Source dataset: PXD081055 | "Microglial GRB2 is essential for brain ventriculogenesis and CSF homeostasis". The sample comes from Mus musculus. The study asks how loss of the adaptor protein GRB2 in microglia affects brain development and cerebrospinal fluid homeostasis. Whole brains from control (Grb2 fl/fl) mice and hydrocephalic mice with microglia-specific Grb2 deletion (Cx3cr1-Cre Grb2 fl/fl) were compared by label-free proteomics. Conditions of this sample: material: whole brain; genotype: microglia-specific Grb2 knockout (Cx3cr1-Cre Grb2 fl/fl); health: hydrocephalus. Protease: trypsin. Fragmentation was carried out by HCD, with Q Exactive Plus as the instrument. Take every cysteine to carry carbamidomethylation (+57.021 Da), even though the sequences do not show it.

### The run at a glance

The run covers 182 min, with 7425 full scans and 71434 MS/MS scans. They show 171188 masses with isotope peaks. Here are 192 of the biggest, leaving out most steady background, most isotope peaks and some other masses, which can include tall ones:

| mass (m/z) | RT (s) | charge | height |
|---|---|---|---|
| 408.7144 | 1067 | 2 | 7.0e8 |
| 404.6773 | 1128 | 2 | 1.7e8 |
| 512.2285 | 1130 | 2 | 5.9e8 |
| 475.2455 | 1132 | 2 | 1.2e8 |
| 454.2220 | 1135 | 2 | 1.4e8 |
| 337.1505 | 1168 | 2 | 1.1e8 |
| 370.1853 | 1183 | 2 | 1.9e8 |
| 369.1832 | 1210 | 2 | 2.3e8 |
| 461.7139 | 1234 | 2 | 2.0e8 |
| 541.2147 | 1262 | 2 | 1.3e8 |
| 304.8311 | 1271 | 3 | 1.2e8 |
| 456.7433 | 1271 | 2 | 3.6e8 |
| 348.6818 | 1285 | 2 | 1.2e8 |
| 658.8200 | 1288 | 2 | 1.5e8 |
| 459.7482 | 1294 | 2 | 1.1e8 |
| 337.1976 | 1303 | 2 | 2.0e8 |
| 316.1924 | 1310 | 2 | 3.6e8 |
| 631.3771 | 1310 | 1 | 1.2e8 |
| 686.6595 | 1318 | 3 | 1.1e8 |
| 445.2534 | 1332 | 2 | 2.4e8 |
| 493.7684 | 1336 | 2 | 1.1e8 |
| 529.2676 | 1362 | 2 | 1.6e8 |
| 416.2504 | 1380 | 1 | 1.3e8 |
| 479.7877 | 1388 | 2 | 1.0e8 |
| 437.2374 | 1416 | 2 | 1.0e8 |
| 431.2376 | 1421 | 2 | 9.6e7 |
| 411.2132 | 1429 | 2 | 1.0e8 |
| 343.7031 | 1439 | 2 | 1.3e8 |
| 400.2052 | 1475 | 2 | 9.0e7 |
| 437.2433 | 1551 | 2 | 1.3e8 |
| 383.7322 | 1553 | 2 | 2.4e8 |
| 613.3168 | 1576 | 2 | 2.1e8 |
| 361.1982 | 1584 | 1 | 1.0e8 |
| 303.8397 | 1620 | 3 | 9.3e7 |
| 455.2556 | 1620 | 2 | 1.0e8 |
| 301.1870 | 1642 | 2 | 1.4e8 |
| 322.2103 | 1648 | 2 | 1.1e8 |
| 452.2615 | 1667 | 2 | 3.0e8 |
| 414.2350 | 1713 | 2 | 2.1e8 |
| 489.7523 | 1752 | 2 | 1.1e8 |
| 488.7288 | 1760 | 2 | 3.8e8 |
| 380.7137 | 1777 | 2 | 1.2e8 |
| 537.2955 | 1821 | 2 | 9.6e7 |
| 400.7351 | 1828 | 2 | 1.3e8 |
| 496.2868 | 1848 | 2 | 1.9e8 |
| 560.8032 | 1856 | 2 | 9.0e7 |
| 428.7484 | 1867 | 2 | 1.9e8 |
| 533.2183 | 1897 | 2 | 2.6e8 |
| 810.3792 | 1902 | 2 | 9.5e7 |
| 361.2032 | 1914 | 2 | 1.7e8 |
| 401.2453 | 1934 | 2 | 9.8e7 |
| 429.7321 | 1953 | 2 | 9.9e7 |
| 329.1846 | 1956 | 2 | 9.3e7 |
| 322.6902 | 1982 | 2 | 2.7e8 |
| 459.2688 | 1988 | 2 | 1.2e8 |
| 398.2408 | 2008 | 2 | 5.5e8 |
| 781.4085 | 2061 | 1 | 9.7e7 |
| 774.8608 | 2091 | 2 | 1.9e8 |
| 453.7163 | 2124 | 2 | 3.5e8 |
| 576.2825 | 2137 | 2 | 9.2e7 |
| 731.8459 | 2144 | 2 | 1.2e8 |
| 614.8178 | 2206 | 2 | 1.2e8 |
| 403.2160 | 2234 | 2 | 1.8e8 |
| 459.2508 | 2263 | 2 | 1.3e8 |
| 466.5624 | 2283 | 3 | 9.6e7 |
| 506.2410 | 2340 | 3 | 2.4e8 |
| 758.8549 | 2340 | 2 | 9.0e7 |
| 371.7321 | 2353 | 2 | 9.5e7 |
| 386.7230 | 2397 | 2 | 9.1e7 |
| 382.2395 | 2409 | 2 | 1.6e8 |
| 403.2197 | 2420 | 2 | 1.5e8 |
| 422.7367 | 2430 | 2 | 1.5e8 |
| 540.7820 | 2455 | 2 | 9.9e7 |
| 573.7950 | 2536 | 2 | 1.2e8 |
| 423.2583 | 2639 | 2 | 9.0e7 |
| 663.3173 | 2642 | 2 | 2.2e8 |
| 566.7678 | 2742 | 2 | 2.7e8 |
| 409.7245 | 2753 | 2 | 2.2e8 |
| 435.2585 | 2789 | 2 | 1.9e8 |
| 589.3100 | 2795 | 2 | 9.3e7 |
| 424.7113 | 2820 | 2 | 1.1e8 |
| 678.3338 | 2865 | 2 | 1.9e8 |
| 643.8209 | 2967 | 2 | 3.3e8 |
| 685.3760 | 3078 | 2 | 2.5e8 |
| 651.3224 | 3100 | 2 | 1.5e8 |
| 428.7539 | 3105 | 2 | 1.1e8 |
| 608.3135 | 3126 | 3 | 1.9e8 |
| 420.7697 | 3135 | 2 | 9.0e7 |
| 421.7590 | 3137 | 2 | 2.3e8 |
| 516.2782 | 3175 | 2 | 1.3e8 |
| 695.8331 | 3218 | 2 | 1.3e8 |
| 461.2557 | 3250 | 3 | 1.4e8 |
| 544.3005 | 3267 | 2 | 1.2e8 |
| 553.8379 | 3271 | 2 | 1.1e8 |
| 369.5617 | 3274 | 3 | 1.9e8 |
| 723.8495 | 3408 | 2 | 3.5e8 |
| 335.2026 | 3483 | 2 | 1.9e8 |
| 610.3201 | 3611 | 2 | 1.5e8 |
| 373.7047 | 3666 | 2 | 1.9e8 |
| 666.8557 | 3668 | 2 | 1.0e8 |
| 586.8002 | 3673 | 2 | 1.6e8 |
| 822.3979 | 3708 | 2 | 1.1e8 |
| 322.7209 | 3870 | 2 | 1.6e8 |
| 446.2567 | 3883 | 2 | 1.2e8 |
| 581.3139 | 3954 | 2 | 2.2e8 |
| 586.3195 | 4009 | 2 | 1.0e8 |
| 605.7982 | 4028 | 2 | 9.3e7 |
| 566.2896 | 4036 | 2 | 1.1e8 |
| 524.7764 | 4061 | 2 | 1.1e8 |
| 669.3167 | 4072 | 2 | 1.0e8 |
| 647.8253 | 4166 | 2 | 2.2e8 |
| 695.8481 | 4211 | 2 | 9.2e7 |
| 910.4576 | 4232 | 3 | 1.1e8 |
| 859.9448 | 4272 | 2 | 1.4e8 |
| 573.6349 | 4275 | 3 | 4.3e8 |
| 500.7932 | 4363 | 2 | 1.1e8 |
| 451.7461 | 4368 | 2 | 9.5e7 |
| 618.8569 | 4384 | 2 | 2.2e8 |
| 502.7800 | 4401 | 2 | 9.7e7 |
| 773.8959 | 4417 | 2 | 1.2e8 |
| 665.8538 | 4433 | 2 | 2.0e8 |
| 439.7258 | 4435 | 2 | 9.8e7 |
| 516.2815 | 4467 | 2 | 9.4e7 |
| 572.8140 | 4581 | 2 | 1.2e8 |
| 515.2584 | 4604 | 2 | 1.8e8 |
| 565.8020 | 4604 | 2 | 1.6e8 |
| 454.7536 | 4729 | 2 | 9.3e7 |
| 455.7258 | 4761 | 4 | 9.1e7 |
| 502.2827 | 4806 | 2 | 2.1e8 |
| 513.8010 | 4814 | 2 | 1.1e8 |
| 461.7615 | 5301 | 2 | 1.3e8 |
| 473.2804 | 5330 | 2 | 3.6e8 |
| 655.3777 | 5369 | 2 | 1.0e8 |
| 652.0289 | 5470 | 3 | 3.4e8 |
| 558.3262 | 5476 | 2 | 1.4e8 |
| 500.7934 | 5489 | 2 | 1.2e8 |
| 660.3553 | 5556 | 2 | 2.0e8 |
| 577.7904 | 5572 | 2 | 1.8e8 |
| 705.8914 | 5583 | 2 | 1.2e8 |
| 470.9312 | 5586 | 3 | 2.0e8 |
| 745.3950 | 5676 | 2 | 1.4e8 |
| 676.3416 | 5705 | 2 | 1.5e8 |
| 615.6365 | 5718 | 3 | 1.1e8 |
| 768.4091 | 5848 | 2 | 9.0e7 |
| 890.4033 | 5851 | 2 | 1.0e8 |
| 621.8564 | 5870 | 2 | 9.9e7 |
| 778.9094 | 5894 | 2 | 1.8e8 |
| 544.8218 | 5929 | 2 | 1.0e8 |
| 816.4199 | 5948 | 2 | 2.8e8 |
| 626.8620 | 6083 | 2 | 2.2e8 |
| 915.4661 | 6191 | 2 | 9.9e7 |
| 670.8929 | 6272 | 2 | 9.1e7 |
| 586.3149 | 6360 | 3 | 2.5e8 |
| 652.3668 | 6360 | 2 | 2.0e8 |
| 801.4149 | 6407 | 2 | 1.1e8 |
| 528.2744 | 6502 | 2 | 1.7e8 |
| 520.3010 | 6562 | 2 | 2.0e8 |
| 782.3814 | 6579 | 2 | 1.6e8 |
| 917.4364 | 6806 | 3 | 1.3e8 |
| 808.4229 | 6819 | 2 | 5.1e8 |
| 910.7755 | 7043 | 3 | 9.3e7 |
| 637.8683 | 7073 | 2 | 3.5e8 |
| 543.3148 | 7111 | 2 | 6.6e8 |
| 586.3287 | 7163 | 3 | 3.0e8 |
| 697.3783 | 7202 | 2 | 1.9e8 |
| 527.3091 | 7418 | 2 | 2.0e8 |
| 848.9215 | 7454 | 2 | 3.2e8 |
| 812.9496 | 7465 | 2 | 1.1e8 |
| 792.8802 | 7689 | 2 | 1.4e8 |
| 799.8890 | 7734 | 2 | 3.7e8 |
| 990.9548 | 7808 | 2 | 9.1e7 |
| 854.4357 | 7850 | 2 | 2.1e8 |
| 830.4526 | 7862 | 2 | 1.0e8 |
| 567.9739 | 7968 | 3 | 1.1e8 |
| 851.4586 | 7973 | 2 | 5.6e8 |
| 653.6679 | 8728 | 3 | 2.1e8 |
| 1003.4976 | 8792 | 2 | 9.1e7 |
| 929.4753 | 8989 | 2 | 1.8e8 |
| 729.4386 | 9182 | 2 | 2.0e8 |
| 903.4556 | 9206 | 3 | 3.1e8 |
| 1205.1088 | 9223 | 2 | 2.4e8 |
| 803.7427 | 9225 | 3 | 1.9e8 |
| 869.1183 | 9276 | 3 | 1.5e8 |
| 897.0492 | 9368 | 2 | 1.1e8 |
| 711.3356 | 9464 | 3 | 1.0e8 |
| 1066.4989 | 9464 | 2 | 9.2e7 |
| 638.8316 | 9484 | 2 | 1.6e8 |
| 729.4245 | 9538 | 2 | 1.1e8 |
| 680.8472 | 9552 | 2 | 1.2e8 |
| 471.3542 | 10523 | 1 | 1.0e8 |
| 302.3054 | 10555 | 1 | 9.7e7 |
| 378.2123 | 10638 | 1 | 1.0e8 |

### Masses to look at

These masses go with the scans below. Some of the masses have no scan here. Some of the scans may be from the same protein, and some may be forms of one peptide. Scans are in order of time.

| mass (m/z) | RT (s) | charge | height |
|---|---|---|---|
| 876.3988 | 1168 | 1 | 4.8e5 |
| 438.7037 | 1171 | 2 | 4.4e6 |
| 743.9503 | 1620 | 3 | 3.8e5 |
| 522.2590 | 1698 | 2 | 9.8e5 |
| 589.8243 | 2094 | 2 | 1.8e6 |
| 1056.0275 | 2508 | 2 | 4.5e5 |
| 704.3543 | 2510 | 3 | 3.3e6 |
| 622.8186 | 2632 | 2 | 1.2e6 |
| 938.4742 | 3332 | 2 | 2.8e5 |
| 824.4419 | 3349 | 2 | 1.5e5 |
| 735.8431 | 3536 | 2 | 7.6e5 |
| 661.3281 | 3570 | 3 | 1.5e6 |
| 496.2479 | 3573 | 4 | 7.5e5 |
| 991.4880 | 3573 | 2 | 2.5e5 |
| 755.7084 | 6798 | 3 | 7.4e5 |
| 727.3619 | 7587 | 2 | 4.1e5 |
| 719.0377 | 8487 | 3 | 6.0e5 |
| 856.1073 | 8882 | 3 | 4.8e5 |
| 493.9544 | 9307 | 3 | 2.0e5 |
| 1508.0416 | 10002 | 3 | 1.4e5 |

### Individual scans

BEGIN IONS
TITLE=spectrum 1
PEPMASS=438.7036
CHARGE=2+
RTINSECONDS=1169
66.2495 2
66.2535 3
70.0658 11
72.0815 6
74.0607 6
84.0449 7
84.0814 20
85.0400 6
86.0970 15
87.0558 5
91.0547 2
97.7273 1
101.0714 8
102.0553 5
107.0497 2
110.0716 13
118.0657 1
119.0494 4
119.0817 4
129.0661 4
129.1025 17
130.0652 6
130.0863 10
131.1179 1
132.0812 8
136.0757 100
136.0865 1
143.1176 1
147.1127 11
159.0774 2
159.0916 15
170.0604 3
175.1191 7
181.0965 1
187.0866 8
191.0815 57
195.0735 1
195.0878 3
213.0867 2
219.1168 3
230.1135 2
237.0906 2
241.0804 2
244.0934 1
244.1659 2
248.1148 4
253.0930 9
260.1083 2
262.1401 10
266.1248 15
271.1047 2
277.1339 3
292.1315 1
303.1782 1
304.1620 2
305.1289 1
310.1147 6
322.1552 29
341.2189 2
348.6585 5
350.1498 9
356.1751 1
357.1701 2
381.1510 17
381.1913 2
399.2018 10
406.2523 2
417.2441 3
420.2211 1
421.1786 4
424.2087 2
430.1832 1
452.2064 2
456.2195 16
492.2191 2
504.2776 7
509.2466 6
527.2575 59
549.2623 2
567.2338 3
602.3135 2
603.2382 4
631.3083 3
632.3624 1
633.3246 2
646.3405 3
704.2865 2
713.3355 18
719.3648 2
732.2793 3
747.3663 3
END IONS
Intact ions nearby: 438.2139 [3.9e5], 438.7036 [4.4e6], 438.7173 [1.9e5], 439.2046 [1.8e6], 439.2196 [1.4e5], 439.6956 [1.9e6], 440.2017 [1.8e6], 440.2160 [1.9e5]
Annotated peaks: y1 at 147.1127; y2 at 262.1401; y3 at 399.2018; y4 at 456.2195; y5 at 527.2575; y6 at 713.3355; y6++ at 357.1701; b2 at 350.1498; y1-H2O at 129.1025; y1-NH3 at 130.0863; y3-H2O at 381.1913; y5-H2O at 509.2466; y6-NH3++ at 348.6585; a2 at 322.1552; GH internal at 195.0878; HD internal at 253.0930; AGH internal at 266.1248; GHD internal at 310.1147; AGHD internal at 381.1510; WAGH internal at 452.2064; immonium K-NH3 at 84.0814; immonium H at 110.0716; immonium Y at 136.0757; immonium W at 159.0916
Candidates:
  YWAGHDK [0.99]
Looks chimeric with: GANESLER, 2+, precursor 438.21. Ions: b2 at 129.0661; y1 at 175.1191; y2 at 304.1620; y3 at 417.2441; y4 at 504.2776; y5 at 633.3246; y6 at 747.3663

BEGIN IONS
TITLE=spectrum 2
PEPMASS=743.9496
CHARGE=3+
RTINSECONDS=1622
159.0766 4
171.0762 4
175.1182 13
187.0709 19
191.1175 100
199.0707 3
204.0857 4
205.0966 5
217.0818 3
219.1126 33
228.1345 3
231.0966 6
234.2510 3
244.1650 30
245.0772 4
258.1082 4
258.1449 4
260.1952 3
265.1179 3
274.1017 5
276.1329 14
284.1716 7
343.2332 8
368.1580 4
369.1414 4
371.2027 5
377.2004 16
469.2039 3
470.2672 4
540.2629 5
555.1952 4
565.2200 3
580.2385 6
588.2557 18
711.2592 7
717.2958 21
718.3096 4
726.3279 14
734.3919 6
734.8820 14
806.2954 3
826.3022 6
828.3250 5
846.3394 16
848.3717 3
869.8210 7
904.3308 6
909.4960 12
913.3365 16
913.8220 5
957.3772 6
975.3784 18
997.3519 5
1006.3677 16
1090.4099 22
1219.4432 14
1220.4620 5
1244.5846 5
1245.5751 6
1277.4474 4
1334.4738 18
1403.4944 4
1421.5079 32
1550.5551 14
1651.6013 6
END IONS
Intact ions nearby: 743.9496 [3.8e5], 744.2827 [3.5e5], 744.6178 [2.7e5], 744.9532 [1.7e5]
Annotated peaks: y2 at 284.1716; y3 at 371.2027; y5 at 588.2557; y6 at 717.2958; y7 at 846.3394; y8 at 975.3784; y9 at 1090.4099; y10 at 1219.4432; y11 at 1334.4738; y12 at 1421.5079; y12++ at 711.2592; y13 at 1550.5551; y14 at 1651.6013; y14++ at 826.3022; y15++ at 869.8210; y16++ at 913.3365; y18++ at 1006.3677; b2 at 219.1126; b3 at 276.1329; y7-H2O at 828.3250; y8-H2O at 957.3772; y12-H2O at 1403.4944; y16-H2O++ at 904.3308; a2 at 191.1175; GE-CO internal at 159.0766; GE internal at 187.0709; ES-H2O internal at 199.0707; FG internal at 205.0966; ES internal at 217.0818; TE internal at 231.0966; DE internal at 245.0772; GES internal at 274.1017
Candidates:
  AFGESSTESDEDEEEGCSHK [0.99]

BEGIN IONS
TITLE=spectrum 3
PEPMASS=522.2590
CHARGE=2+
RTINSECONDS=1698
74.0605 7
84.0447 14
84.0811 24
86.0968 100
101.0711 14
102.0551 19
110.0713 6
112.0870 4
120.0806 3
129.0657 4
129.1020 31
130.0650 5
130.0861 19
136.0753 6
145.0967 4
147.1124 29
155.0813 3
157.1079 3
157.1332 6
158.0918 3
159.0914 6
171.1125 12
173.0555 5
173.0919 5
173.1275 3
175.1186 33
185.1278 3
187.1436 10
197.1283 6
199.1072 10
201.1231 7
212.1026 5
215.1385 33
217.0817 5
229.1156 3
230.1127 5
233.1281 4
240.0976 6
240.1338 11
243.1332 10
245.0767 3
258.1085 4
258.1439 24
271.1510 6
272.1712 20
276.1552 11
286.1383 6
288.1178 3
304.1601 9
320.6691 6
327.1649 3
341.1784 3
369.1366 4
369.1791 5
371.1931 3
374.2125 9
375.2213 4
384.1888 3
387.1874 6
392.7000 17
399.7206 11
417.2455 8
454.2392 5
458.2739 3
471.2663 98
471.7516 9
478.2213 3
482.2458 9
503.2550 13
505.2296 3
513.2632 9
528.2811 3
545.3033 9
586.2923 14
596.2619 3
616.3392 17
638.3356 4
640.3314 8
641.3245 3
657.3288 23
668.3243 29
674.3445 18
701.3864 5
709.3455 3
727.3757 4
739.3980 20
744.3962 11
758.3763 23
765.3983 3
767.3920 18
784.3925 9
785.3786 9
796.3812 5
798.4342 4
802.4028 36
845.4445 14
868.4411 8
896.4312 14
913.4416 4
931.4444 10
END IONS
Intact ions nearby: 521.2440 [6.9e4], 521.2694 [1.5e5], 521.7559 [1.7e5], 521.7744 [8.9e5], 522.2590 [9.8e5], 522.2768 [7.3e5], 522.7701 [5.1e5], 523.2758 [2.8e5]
Annotated peaks: y1 at 175.1186; y3 at 374.2125; y4 at 471.2663; y5 at 586.2923; y6 at 657.3288; y7 at 758.3763; b2 at 173.0555; b3 at 286.1383; b4 at 387.1874; y1-H2O at 157.1079; y1-NH3 at 158.0918; y4-NH3 at 454.2392; b4-H2O at 369.1791; a3 at 258.1439; TAD internal at 288.1178; immonium T at 74.0605; immonium Q-NH3 at 84.0447; immonium L/I at 86.0968; immonium Q at 101.0711; immonium R-NH3 at 112.0870
Candidates:
  GDLTADPAQR [0.99]

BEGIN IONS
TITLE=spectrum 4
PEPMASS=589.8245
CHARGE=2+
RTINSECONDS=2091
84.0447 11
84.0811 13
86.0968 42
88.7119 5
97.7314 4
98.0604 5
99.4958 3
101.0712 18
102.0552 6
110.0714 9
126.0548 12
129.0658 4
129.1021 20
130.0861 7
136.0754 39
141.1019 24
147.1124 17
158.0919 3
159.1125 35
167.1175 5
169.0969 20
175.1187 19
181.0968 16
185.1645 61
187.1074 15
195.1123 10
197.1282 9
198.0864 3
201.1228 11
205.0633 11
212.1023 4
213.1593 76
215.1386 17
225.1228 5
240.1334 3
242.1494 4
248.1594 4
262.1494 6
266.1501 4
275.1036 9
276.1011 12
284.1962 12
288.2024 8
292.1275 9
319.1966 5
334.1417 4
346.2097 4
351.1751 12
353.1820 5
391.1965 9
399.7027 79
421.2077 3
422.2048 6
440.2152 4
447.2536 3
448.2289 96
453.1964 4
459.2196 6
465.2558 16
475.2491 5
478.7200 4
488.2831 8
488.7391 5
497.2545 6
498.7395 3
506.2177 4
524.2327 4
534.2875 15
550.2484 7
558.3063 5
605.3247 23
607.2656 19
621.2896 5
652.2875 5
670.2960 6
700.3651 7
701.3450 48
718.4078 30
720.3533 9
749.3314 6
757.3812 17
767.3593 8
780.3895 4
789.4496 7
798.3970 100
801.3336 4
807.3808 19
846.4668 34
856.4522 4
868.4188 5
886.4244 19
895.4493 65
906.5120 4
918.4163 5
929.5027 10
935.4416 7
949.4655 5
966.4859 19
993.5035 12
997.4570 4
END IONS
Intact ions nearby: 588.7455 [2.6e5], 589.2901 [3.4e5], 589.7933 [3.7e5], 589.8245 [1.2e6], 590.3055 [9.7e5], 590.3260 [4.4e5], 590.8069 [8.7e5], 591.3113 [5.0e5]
Annotated peaks: y1 at 147.1124; y3 at 346.2097; y4 at 475.2491; y6 at 701.3450; y6++ at 351.1751; y7 at 798.3970; y7++ at 399.7027; y8 at 895.4493; y8++ at 448.2289; y9 at 966.4859; b2 at 213.1593; b3 at 284.1962; y1-H2O at 129.1021; y1-NH3 at 130.0861; y7-H2O at 780.3895; y9-NH3 at 949.4655; a2 at 185.1645; AP-CO internal at 141.1019; PP-CO internal at 167.1175; AP internal at 169.0969; PP internal at 195.1123; APP internal at 266.1501; PPPE internal at 421.2077; PPEE internal at 453.1964; PPEEA internal at 524.2327; PPPEE internal at 550.2484; PPPEEA internal at 621.2896; PPEEAQ internal at 652.2875; immonium E-H2O at 84.0447; immonium K-NH3 at 84.0811; immonium L/I at 86.0968; immonium Q at 101.0712; immonium E at 102.0552
Candidates:
  VLAPPPEEAQK [0.99]
Looks chimeric with: EIQSITDESR, 2+, precursor 589.29. Ions: y1 at 175.1187; y2 at 262.1494; y4 at 506.2177; y5 at 607.2656; y6 at 720.3533; y7 at 807.3808; y8 at 935.4416

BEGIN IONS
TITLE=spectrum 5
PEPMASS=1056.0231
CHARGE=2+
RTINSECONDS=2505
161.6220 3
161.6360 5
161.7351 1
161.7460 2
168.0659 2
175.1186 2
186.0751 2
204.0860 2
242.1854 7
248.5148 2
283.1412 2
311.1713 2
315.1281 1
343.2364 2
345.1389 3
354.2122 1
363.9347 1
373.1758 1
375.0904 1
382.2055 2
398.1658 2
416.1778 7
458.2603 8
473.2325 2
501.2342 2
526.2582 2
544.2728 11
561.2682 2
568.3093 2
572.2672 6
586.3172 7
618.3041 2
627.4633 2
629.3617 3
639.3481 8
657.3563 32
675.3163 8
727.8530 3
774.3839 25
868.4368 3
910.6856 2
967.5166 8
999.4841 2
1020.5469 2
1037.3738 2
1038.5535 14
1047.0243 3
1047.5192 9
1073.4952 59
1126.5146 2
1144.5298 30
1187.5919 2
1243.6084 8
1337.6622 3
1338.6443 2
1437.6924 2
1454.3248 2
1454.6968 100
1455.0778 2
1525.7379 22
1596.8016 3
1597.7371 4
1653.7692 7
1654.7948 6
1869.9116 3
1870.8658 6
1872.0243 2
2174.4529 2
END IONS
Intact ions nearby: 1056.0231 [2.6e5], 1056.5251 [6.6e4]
Annotated peaks: y1 at 175.1186; y6 at 561.2682; y7 at 618.3041; y8 at 675.3163; y9 at 774.3839; y12 at 1073.4952; y13 at 1144.5298; y14 at 1243.6084; y16 at 1454.6968; y16++ at 727.8530; y17 at 1525.7379; y19 at 1653.7692; y22++ at 999.4841; b2 at 242.1854; b3 at 343.2364; b4 at 458.2603; b6 at 586.3172; b7 at 657.3563; b10 at 967.5166; b11 at 1038.5535; b12++ at 568.3093; b14 at 1337.6622; y3-NH3 at 373.1758; y13-H2O at 1126.5146; b7-H2O at 639.3481; b11-H2O at 1020.5469; a7 at 629.3617; precursor-H2O++ at 1047.0243; precursor-NH3++ at 1047.5192; APN internal at 283.1412; PNV internal at 311.1713; DGAA internal at 315.1281; TDGA internal at 345.1389; APNV internal at 382.2055
Candidates:
  IKTDGAAPNVAPSDVGGGGGTNR [0.99]

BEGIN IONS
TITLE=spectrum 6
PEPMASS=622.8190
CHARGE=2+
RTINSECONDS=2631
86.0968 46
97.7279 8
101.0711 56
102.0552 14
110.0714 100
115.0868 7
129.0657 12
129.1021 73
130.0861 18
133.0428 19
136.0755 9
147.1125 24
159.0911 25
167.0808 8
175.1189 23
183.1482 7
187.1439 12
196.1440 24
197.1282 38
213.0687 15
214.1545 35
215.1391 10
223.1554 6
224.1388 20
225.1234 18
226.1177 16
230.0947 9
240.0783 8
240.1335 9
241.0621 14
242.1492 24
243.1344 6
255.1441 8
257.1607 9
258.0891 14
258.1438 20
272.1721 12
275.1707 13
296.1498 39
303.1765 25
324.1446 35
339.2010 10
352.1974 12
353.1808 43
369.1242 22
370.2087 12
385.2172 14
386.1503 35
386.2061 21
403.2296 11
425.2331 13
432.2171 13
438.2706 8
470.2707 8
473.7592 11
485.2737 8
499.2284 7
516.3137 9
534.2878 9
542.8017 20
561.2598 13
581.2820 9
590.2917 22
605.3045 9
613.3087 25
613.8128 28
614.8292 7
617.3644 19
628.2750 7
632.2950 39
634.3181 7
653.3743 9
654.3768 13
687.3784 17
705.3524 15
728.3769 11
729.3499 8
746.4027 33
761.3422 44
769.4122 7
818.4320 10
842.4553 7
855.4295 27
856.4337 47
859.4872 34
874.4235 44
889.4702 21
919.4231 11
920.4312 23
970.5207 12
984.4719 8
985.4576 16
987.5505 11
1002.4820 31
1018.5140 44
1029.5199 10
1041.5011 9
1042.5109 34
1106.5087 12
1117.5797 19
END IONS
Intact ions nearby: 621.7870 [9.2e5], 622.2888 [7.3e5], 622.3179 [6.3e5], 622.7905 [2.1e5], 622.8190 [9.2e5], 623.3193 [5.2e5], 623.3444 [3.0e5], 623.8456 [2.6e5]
Annotated peaks: y1 at 147.1125; y2 at 275.1707; y3 at 403.2296; y4 at 516.3137; y5 at 617.3644; y6 at 746.4027; y7 at 859.4872; y8 at 987.5505; y9++ at 542.8017; b2 at 258.0891; b3 at 386.1503; b4 at 499.2284; b5 at 628.2750; y1-H2O at 129.1021; y1-NH3 at 130.0861; y2-H2O at 257.1607; y2-NH3 at 258.1438; y3-H2O at 385.2172; y3-NH3 at 386.2061; y7-NH3 at 842.4553; y8-NH3 at 970.5207; y8-H2O++ at 485.2737; y9-NH3++ at 534.2878; b2-H2O at 240.0783; b3-NH3 at 369.1242; a1 at 133.0428; a2 at 230.0947; precursor-H2O++ at 613.8128; PQL internal at 339.2010; LQQ internal at 370.2087; immonium L/I at 86.0968; immonium Q at 101.0711; immonium E at 102.0552
Candidates:
  CPQLETLQQK [0.99]

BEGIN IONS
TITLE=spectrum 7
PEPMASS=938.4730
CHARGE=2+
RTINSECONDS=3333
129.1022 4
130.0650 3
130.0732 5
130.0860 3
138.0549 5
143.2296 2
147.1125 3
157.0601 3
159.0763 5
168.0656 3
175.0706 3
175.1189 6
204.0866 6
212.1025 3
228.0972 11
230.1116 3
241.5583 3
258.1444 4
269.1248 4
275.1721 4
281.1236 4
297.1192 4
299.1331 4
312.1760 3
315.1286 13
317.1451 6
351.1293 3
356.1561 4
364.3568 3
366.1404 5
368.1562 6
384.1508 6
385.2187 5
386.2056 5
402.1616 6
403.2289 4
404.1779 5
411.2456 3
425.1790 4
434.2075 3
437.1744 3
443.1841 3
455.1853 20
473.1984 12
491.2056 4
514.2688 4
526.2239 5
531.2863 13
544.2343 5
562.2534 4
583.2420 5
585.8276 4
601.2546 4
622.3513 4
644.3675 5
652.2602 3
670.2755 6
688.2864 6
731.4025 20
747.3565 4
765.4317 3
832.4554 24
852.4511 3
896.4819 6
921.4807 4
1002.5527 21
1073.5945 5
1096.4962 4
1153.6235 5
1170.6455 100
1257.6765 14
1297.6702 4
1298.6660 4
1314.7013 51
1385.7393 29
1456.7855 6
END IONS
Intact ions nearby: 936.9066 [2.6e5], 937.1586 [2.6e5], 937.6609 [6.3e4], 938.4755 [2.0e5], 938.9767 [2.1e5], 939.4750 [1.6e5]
Annotated peaks: y1 at 147.1125; y2 at 275.1721; y3 at 403.2289; y4 at 531.2863; y5 at 644.3675; y6 at 731.4025; y7 at 832.4554; y9 at 1002.5527; y10 at 1073.5945; y11 at 1170.6455; y11++ at 585.8276; y12 at 1257.6765; y13 at 1314.7013; y14 at 1385.7393; y15 at 1456.7855; b2 at 159.0763; b6 at 491.2056; b7 at 562.2534; y1-H2O at 129.1022; y1-NH3 at 130.0860; y2-NH3 at 258.1444; y3-H2O at 385.2187; y3-NH3 at 386.2056; y11-NH3 at 1153.6235; y13-NH3 at 1297.6702; b3-H2O at 228.0972; b4-H2O at 315.1286; b5-H2O at 402.1616; b6-H2O at 473.1984; b7-H2O at 544.2343; b8-H2O at 601.2546; b9-H2O at 688.2864; SS-H2O internal at 157.0601; SS internal at 175.0706; SAA-H2O internal at 212.1025; SAA internal at 230.1116; SSAA internal at 317.1451; y13-NH3 13C at 1298.6660
Candidates:
  SASSSAAGSPAGLTSLQQQK [0.99]

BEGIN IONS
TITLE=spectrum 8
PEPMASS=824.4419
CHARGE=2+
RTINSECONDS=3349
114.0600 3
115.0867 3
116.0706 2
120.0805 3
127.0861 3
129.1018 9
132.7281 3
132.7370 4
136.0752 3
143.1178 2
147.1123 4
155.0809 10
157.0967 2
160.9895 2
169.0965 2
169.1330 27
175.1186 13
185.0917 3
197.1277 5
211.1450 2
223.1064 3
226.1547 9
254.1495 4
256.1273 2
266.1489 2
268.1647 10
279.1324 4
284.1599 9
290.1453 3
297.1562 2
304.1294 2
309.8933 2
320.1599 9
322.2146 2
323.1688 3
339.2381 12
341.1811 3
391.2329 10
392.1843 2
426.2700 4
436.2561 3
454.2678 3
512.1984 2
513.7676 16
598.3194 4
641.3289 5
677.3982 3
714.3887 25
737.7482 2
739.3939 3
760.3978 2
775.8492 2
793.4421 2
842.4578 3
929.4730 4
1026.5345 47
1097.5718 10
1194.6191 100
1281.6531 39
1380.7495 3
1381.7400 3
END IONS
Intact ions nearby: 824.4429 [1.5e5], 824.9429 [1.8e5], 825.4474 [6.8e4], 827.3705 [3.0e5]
Annotated peaks: y1 at 175.1186; y6 at 714.3887; y7 at 842.4578; y8 at 929.4730; y9 at 1026.5345; y9++ at 513.7676; y10 at 1097.5718; y11 at 1194.6191; y12 at 1281.6531; y12++ at 641.3289; y14++ at 739.3939; b3 at 268.1647; b5 at 454.2678; b5-H2O at 436.2561; a2 at 143.1178; a5 at 426.2700; GP-CO internal at 127.0861; GP internal at 155.0809; SP-CO internal at 157.0967; PA internal at 169.0965; PV-CO internal at 169.1330; SP internal at 185.0917; PV internal at 197.1277; GPV internal at 254.1495; SPA internal at 256.1273; PAP internal at 266.1489; PVS internal at 284.1599; GPVS internal at 341.1811
Candidates:
  LGPVSPAPSQPNSQIR [0.99]

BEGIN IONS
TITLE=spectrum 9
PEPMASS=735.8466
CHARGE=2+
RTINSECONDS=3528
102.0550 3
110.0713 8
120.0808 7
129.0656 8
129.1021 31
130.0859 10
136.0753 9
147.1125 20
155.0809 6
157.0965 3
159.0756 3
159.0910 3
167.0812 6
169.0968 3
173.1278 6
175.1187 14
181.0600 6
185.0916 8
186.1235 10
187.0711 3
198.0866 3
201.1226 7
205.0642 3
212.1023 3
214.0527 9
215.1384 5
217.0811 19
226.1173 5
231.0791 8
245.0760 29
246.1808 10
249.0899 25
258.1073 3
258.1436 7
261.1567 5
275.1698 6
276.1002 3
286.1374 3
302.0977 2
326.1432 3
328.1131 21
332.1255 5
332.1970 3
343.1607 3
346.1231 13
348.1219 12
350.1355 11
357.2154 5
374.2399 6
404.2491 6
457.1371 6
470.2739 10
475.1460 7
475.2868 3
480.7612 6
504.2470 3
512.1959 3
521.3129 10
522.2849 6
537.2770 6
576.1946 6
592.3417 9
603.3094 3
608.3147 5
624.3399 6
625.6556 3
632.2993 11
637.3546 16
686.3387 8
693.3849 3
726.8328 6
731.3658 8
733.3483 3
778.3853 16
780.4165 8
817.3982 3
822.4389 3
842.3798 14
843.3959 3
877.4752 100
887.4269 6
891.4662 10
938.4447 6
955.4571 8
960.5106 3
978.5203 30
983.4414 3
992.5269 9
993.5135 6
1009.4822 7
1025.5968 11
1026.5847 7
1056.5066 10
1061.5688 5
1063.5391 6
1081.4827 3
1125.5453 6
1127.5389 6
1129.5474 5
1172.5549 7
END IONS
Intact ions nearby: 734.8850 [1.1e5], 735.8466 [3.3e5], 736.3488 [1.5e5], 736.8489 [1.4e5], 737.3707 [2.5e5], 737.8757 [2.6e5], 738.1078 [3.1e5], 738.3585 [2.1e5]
Annotated peaks: y1 at 147.1125; y2 at 246.1808; y3 at 374.2399; y4 at 521.3129; y5 at 592.3417; y6 at 693.3849; y7 at 780.4165; y8 at 877.4752; y9 at 978.5203; y10 at 1125.5453; b2 at 245.0760; b3 at 346.1231; y1-H2O at 129.1021; y1-NH3 at 130.0859; y3-NH3 at 357.2154; y9-H2O at 960.5106; y9-H2O++ at 480.7612; b3-H2O at 328.1131; b4-H2O at 475.1460; b5-H2O at 576.1946; a2 at 217.0811; precursor-H2O++ at 726.8328; TPS internal at 286.1374; TM[Oxidation]T-H2O internal at 332.1255; TM[Oxidation]T internal at 350.1355; PSTAF internal at 504.2470; PSTAFQ internal at 632.2993; immonium E at 102.0550; immonium F at 120.0808
Candidates:
  DETM[Oxidation]TPSTAFQVK [0.90]

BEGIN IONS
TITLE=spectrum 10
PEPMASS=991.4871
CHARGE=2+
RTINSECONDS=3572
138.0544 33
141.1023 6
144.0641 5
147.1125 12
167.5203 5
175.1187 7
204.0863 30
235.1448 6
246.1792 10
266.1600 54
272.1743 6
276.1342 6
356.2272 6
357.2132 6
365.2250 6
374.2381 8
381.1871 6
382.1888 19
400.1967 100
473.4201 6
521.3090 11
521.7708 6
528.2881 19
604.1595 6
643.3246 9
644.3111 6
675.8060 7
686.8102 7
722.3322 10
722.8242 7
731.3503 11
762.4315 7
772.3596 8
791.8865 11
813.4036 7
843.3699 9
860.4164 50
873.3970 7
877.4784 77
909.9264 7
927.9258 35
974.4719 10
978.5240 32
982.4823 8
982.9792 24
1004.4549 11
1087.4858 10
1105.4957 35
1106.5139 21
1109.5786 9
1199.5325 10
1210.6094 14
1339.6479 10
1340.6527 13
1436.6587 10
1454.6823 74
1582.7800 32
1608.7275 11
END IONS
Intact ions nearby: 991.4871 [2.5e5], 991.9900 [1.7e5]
Compared with scan 9, the neutral mass is about 511.28 Da heavier. Shared peaks include scan 9's y1, y2, y3, y4, y8 and y9.
Annotated peaks: y1 at 147.1125; y2 at 246.1792; y3 at 374.2381; y4 at 521.3090; y8 at 877.4784; y9 at 978.5240; y10 at 1109.5786; y11 at 1210.6094; y12 at 1339.6479; y13 at 1454.6823; y14 at 1582.7800; y14++ at 791.8865; y15++ at 860.4164; b3 at 400.1967; b4 at 528.2881; b5 at 643.3246; b6 at 772.3596; b7 at 873.3970; b8 at 1004.4549; b9 at 1105.4957; b13++ at 731.3503; b14 at 1608.7275; y3-H2O at 356.2272; y3-NH3 at 357.2132; y13-H2O at 1436.6587; b3-H2O at 382.1888; b9-H2O at 1087.4858; b12-H2O++ at 686.8102; b13-H2O++ at 722.3322; b13-NH3++ at 722.8242; b16-NH3++ at 909.9264; a2 at 235.1448; precursor-H2O++ at 982.4823; precursor-NH3++ at 982.9792; HK internal at 266.1600; FQ internal at 276.1342; HKD internal at 381.1871; y12 13C at 1340.6527
Candidates:
  YVHKDETMTPSTAFQVK [0.99]

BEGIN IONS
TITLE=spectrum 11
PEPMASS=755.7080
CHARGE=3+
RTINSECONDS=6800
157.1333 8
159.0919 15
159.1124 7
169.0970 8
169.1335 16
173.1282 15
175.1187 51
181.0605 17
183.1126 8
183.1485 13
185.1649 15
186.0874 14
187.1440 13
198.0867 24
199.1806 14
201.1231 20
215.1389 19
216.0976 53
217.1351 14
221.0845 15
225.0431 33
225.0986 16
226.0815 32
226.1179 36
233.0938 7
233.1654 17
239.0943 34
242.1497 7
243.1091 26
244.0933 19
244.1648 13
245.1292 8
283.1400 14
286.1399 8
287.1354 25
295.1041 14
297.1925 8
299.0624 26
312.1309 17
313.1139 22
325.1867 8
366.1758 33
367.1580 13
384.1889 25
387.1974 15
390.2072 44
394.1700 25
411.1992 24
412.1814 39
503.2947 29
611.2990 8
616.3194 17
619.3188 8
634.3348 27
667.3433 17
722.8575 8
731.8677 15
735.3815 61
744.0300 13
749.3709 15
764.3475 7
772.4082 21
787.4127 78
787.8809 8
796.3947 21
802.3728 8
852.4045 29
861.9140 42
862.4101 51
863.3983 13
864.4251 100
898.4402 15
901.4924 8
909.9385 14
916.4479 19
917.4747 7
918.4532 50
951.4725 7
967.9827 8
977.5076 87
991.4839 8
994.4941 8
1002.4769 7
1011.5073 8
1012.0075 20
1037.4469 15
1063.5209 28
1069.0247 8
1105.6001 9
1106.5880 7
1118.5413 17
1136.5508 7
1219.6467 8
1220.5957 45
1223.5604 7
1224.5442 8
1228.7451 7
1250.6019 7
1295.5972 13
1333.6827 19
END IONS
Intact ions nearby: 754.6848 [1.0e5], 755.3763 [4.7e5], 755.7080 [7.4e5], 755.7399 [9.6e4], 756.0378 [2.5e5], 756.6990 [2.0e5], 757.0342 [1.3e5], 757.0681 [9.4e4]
Annotated peaks: y1 at 175.1187; y4 at 390.2072; y5 at 503.2947; y6 at 634.3348; y7 at 735.3815; y8 at 864.4251; y9 at 977.5076; y10 at 1105.6001; y11 at 1219.6467; y12 at 1333.6827; y12++ at 667.3433; y13++ at 731.8677; y14++ at 796.3947; y15++ at 861.9140; y16++ at 918.4532; y17++ at 967.9827; y18++ at 1011.5073; b2 at 243.1091; b7 at 802.3728; y6-H2O at 616.3194; y13-H2O++ at 722.8575; y14-NH3++ at 787.8809; y16-NH3++ at 909.9385; b2-H2O at 225.0986; b2-NH3 at 226.0815; b3-H2O at 312.1309; b3-NH3 at 313.1139; b4-H2O at 411.1992; b4-NH3 at 412.1814; precursor-H2O+++ at 749.3709; GSA-H2O internal at 198.0867; GSA internal at 216.0976; TM internal at 233.0938; EN internal at 244.0933; y15++ 13C at 862.4101; y18++ 13C at 1012.0075
Candidates:
  QNSVLMEENNKLETMLGSAR selected as M+1 [0.99]

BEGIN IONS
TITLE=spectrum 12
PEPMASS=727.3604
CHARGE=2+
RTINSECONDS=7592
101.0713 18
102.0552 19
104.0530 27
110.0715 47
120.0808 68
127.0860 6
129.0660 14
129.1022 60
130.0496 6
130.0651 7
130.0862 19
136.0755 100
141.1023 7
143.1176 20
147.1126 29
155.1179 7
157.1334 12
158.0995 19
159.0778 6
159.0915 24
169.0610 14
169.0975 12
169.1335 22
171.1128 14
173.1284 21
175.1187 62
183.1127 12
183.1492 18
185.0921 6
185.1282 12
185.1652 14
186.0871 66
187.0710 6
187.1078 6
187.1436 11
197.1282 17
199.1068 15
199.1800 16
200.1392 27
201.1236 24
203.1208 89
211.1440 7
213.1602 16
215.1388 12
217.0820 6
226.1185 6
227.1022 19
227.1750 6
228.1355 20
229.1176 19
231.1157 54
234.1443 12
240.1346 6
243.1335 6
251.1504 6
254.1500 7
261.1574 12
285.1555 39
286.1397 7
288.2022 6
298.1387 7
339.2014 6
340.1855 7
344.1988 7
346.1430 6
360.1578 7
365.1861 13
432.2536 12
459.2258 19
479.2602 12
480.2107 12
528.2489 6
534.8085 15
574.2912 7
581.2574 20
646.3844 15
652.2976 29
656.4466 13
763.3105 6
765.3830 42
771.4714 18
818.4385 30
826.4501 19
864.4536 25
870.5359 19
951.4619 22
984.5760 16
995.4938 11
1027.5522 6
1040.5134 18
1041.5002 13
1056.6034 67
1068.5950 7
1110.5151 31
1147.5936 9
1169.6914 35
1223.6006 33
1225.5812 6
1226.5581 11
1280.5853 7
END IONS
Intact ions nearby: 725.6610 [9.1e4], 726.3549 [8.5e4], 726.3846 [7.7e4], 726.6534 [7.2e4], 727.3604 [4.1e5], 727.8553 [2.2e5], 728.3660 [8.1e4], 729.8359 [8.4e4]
Annotated peaks: y1 at 147.1126; y2 at 234.1443; y3 at 365.1861; y4 at 480.2107; y5 at 581.2574; y6 at 652.2976; y7 at 765.3830; y8 at 864.4536; y9 at 995.4938; y10 at 1110.5151; y11 at 1223.6006; b2 at 231.1157; b3 at 344.1988; b4 at 459.2258; y1-H2O at 129.1022; y1-NH3 at 130.0862; a2 at 203.1208; DMV internal at 346.1430; IDM internal at 360.1578; immonium M at 104.0530
Candidates:
  MVIDMVLATDMSK [0.99]

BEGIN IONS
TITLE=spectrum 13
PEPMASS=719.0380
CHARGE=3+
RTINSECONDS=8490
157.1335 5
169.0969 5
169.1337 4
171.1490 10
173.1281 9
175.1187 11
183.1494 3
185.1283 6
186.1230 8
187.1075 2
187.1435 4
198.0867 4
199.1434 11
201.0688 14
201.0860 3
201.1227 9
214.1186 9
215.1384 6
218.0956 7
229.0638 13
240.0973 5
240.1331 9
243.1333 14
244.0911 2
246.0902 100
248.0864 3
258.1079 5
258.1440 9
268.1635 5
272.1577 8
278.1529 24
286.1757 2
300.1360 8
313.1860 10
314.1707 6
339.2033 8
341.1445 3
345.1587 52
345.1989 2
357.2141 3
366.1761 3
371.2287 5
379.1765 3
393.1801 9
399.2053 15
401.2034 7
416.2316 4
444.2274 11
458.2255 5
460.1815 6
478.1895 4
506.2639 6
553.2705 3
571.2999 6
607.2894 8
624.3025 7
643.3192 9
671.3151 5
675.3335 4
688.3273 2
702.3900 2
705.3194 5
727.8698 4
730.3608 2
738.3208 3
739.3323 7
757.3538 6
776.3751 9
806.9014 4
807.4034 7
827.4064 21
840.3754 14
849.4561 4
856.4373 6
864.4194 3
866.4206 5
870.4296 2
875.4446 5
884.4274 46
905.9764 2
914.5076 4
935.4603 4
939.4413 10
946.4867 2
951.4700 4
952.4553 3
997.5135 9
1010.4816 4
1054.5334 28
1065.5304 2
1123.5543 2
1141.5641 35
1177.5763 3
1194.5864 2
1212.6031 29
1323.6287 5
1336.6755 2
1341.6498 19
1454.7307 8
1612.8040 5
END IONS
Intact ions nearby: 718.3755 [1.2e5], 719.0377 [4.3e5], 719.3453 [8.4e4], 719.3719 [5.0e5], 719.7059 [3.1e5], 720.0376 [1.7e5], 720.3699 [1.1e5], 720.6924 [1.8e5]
Annotated peaks: y2 at 278.1529; y3 at 393.1801; y4 at 506.2639; y5 at 643.3192; y6 at 730.3608; y7 at 827.4064; y8 at 884.4274; y9 at 997.5135; y10 at 1054.5334; y11 at 1141.5641; y12 at 1212.6031; y13 at 1341.6498; y14 at 1454.7307; y14++ at 727.8698; y16 at 1612.8040; y16++ at 806.9014; y17++ at 856.4373; y18++ at 905.9764; b2 at 246.0902; b3 at 345.1587; b4 at 444.2274; y8-H2O at 866.4206; y11-H2O at 1123.5543; y12-H2O at 1194.5864; y13-H2O at 1323.6287; b2-NH3 at 229.0638; a2 at 218.0956; a4 at 416.2316; AL-CO internal at 157.1335; VS-H2O internal at 169.0969; VV-CO internal at 171.1490; AL internal at 185.1283; NV-CO internal at 186.1230; VS internal at 187.1075; VV internal at 199.1434; EA internal at 201.0860; NV internal at 214.1186; LE-CO internal at 215.1384; VSA-H2O internal at 240.1331; LE internal at 243.1333; VSA internal at 258.1440; LGP internal at 268.1635; SAL internal at 272.1577; VVS internal at 286.1757; NVV internal at 313.1860; ALE internal at 314.1707; VVSA internal at 357.2141; HLD internal at 366.1761; VSAL internal at 371.2287; SALE internal at 401.2034; y16++ 13C at 807.4034
Candidates:
  MNVVVSALEASGLGPSHLDMK [0.99]

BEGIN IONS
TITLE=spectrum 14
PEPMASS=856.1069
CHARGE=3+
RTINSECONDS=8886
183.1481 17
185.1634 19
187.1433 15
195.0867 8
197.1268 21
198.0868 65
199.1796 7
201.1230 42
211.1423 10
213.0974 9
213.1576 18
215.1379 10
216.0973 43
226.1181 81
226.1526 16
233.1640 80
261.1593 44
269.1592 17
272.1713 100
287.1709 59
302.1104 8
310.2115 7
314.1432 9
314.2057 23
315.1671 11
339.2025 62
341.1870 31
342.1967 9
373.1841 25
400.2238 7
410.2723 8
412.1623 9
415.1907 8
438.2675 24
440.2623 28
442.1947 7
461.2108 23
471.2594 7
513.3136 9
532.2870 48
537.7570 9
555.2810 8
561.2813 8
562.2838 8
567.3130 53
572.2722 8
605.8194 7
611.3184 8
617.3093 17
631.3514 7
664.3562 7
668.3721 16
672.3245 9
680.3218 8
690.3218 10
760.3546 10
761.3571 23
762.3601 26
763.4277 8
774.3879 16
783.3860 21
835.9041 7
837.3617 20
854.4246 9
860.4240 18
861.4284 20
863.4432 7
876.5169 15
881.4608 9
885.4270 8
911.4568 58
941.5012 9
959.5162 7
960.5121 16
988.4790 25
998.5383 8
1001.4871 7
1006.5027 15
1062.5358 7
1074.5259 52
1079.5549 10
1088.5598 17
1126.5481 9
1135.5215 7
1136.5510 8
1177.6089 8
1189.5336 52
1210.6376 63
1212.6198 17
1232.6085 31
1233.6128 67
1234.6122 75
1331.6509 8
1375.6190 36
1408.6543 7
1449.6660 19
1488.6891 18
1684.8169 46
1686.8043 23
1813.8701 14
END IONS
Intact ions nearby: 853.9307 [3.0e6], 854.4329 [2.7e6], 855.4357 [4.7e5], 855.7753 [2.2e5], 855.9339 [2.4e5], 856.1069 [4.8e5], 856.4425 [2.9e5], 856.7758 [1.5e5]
Annotated peaks: y3 at 341.1870; y4 at 440.2623; y5 at 555.2810; y6 at 668.3721; y7 at 783.3860; y8 at 854.4246; y9 at 911.4568; y10 at 1074.5259; y10++ at 537.7570; y11 at 1189.5336; y12 at 1375.6190; y13 at 1488.6891; y15 at 1684.8169; y16 at 1813.8701; b3 at 216.0973; b4 at 315.1671; b9 at 881.4608; b3-H2O at 198.0868; b9-H2O at 863.4432; b10-H2O at 960.5121; a4 at 287.1709; PVL internal at 310.2115; PQL internal at 339.2025; LVE internal at 342.1967; LWD internal at 415.1907; VPQL internal at 438.2675; PQLVEP internal at 664.3562
Candidates:
  ASGVPQLVEPVLWDYGADLDVHGK selected as M+1 [0.99]

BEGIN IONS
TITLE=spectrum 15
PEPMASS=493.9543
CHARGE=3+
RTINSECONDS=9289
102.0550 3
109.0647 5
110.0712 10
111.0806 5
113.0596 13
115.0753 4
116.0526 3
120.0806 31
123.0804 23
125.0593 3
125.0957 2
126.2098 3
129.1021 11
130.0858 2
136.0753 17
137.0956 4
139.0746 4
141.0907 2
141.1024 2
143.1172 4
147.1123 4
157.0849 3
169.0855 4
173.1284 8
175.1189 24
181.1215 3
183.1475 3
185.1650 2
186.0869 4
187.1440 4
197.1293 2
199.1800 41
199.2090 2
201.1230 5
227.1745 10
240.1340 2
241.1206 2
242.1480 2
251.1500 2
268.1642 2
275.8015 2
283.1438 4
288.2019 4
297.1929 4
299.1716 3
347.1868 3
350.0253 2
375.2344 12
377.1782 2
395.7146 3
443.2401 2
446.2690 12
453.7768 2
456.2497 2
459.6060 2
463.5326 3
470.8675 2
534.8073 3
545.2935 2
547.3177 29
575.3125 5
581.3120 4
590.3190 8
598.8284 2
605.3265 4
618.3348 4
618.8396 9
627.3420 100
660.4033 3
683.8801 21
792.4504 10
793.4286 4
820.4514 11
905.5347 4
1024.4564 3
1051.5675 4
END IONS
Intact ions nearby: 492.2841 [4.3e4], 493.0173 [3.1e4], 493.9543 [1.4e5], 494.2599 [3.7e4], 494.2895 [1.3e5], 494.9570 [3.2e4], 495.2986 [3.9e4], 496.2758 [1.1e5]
Annotated peaks: no assignments
Candidates: no peptide assigned

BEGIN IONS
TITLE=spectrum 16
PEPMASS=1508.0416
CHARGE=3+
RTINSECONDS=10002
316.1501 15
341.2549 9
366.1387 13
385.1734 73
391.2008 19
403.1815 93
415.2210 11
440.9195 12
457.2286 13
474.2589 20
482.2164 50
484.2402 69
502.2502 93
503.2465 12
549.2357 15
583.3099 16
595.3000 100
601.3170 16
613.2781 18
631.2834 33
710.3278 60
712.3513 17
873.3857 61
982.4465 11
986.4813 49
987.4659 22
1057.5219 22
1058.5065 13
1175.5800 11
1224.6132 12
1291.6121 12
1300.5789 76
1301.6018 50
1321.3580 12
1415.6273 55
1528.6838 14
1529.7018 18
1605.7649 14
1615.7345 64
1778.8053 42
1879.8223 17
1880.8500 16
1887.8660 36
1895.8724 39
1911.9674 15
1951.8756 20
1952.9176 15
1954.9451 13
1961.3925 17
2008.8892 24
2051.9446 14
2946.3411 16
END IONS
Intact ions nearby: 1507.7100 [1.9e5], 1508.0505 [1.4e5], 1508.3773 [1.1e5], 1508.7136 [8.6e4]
Annotated peaks: no assignments
Candidates: none found

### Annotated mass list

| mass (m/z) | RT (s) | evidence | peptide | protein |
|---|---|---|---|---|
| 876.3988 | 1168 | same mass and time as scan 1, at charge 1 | YWAGHDK | Cntn1 |
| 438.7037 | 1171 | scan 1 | YWAGHDK | Cntn1 |
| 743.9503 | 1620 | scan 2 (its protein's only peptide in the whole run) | AFGESSTESDEDEEEGCSHK | Ppp1r11 (rests on one peptide) |
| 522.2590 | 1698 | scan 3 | GDLTADPAQR | Camlg |
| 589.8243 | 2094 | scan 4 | VLAPPPEEAQK | Nrbp2 |
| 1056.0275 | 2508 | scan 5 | IKTDGAAPNVAPSDVGGGGGTNR | Cntn1 |
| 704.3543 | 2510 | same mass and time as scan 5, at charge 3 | IKTDGAAPNVAPSDVGGGGGTNR | Cntn1 |
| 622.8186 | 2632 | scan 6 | CPQLETLQQK | Hap1 |
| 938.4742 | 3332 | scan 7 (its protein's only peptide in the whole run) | SASSSAAGSPAGLTSLQQQK | Vps37a (rests on one peptide) |
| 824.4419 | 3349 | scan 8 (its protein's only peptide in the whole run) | LGPVSPAPSQPNSQIR | Dido1 (rests on one peptide) |
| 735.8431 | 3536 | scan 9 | DETM[Oxidation]TPSTAFQVK | Cntn1 |
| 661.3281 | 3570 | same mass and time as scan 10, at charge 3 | YVHKDETMTPSTAFQVK | Cntn1 |
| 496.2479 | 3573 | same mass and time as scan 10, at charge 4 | YVHKDETMTPSTAFQVK | Cntn1 |
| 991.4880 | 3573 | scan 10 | YVHKDETMTPSTAFQVK | Cntn1 |
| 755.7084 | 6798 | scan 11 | QNSVLMEENNKLETMLGSAR selected as M+1 | Hap1 |
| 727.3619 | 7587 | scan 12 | MVIDMVLATDMSK | Pde4b (or a close relative) |
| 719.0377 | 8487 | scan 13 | MNVVVSALEASGLGPSHLDMK | Hap1 |
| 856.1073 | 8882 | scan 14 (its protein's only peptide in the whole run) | ASGVPQLVEPVLWDYGADLDVHGK selected as M+1 | Hexd (rests on one peptide) |
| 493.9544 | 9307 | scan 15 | no label | - |
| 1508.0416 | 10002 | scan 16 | no label | - |

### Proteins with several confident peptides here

- Scans 1, 5, 9 and 10: 4 peptides of Contactin-1 (Cntn1, P12960). These scans cover residues 701-723, 769-785 and 846-852 of its 1020 residues.
- Scans 6, 11 and 13: 3 peptides of Huntingtin-associated protein 1 (Hap1, O35668). These scans cover residues 173-192, 264-273 and 532-552 of its 628 residues.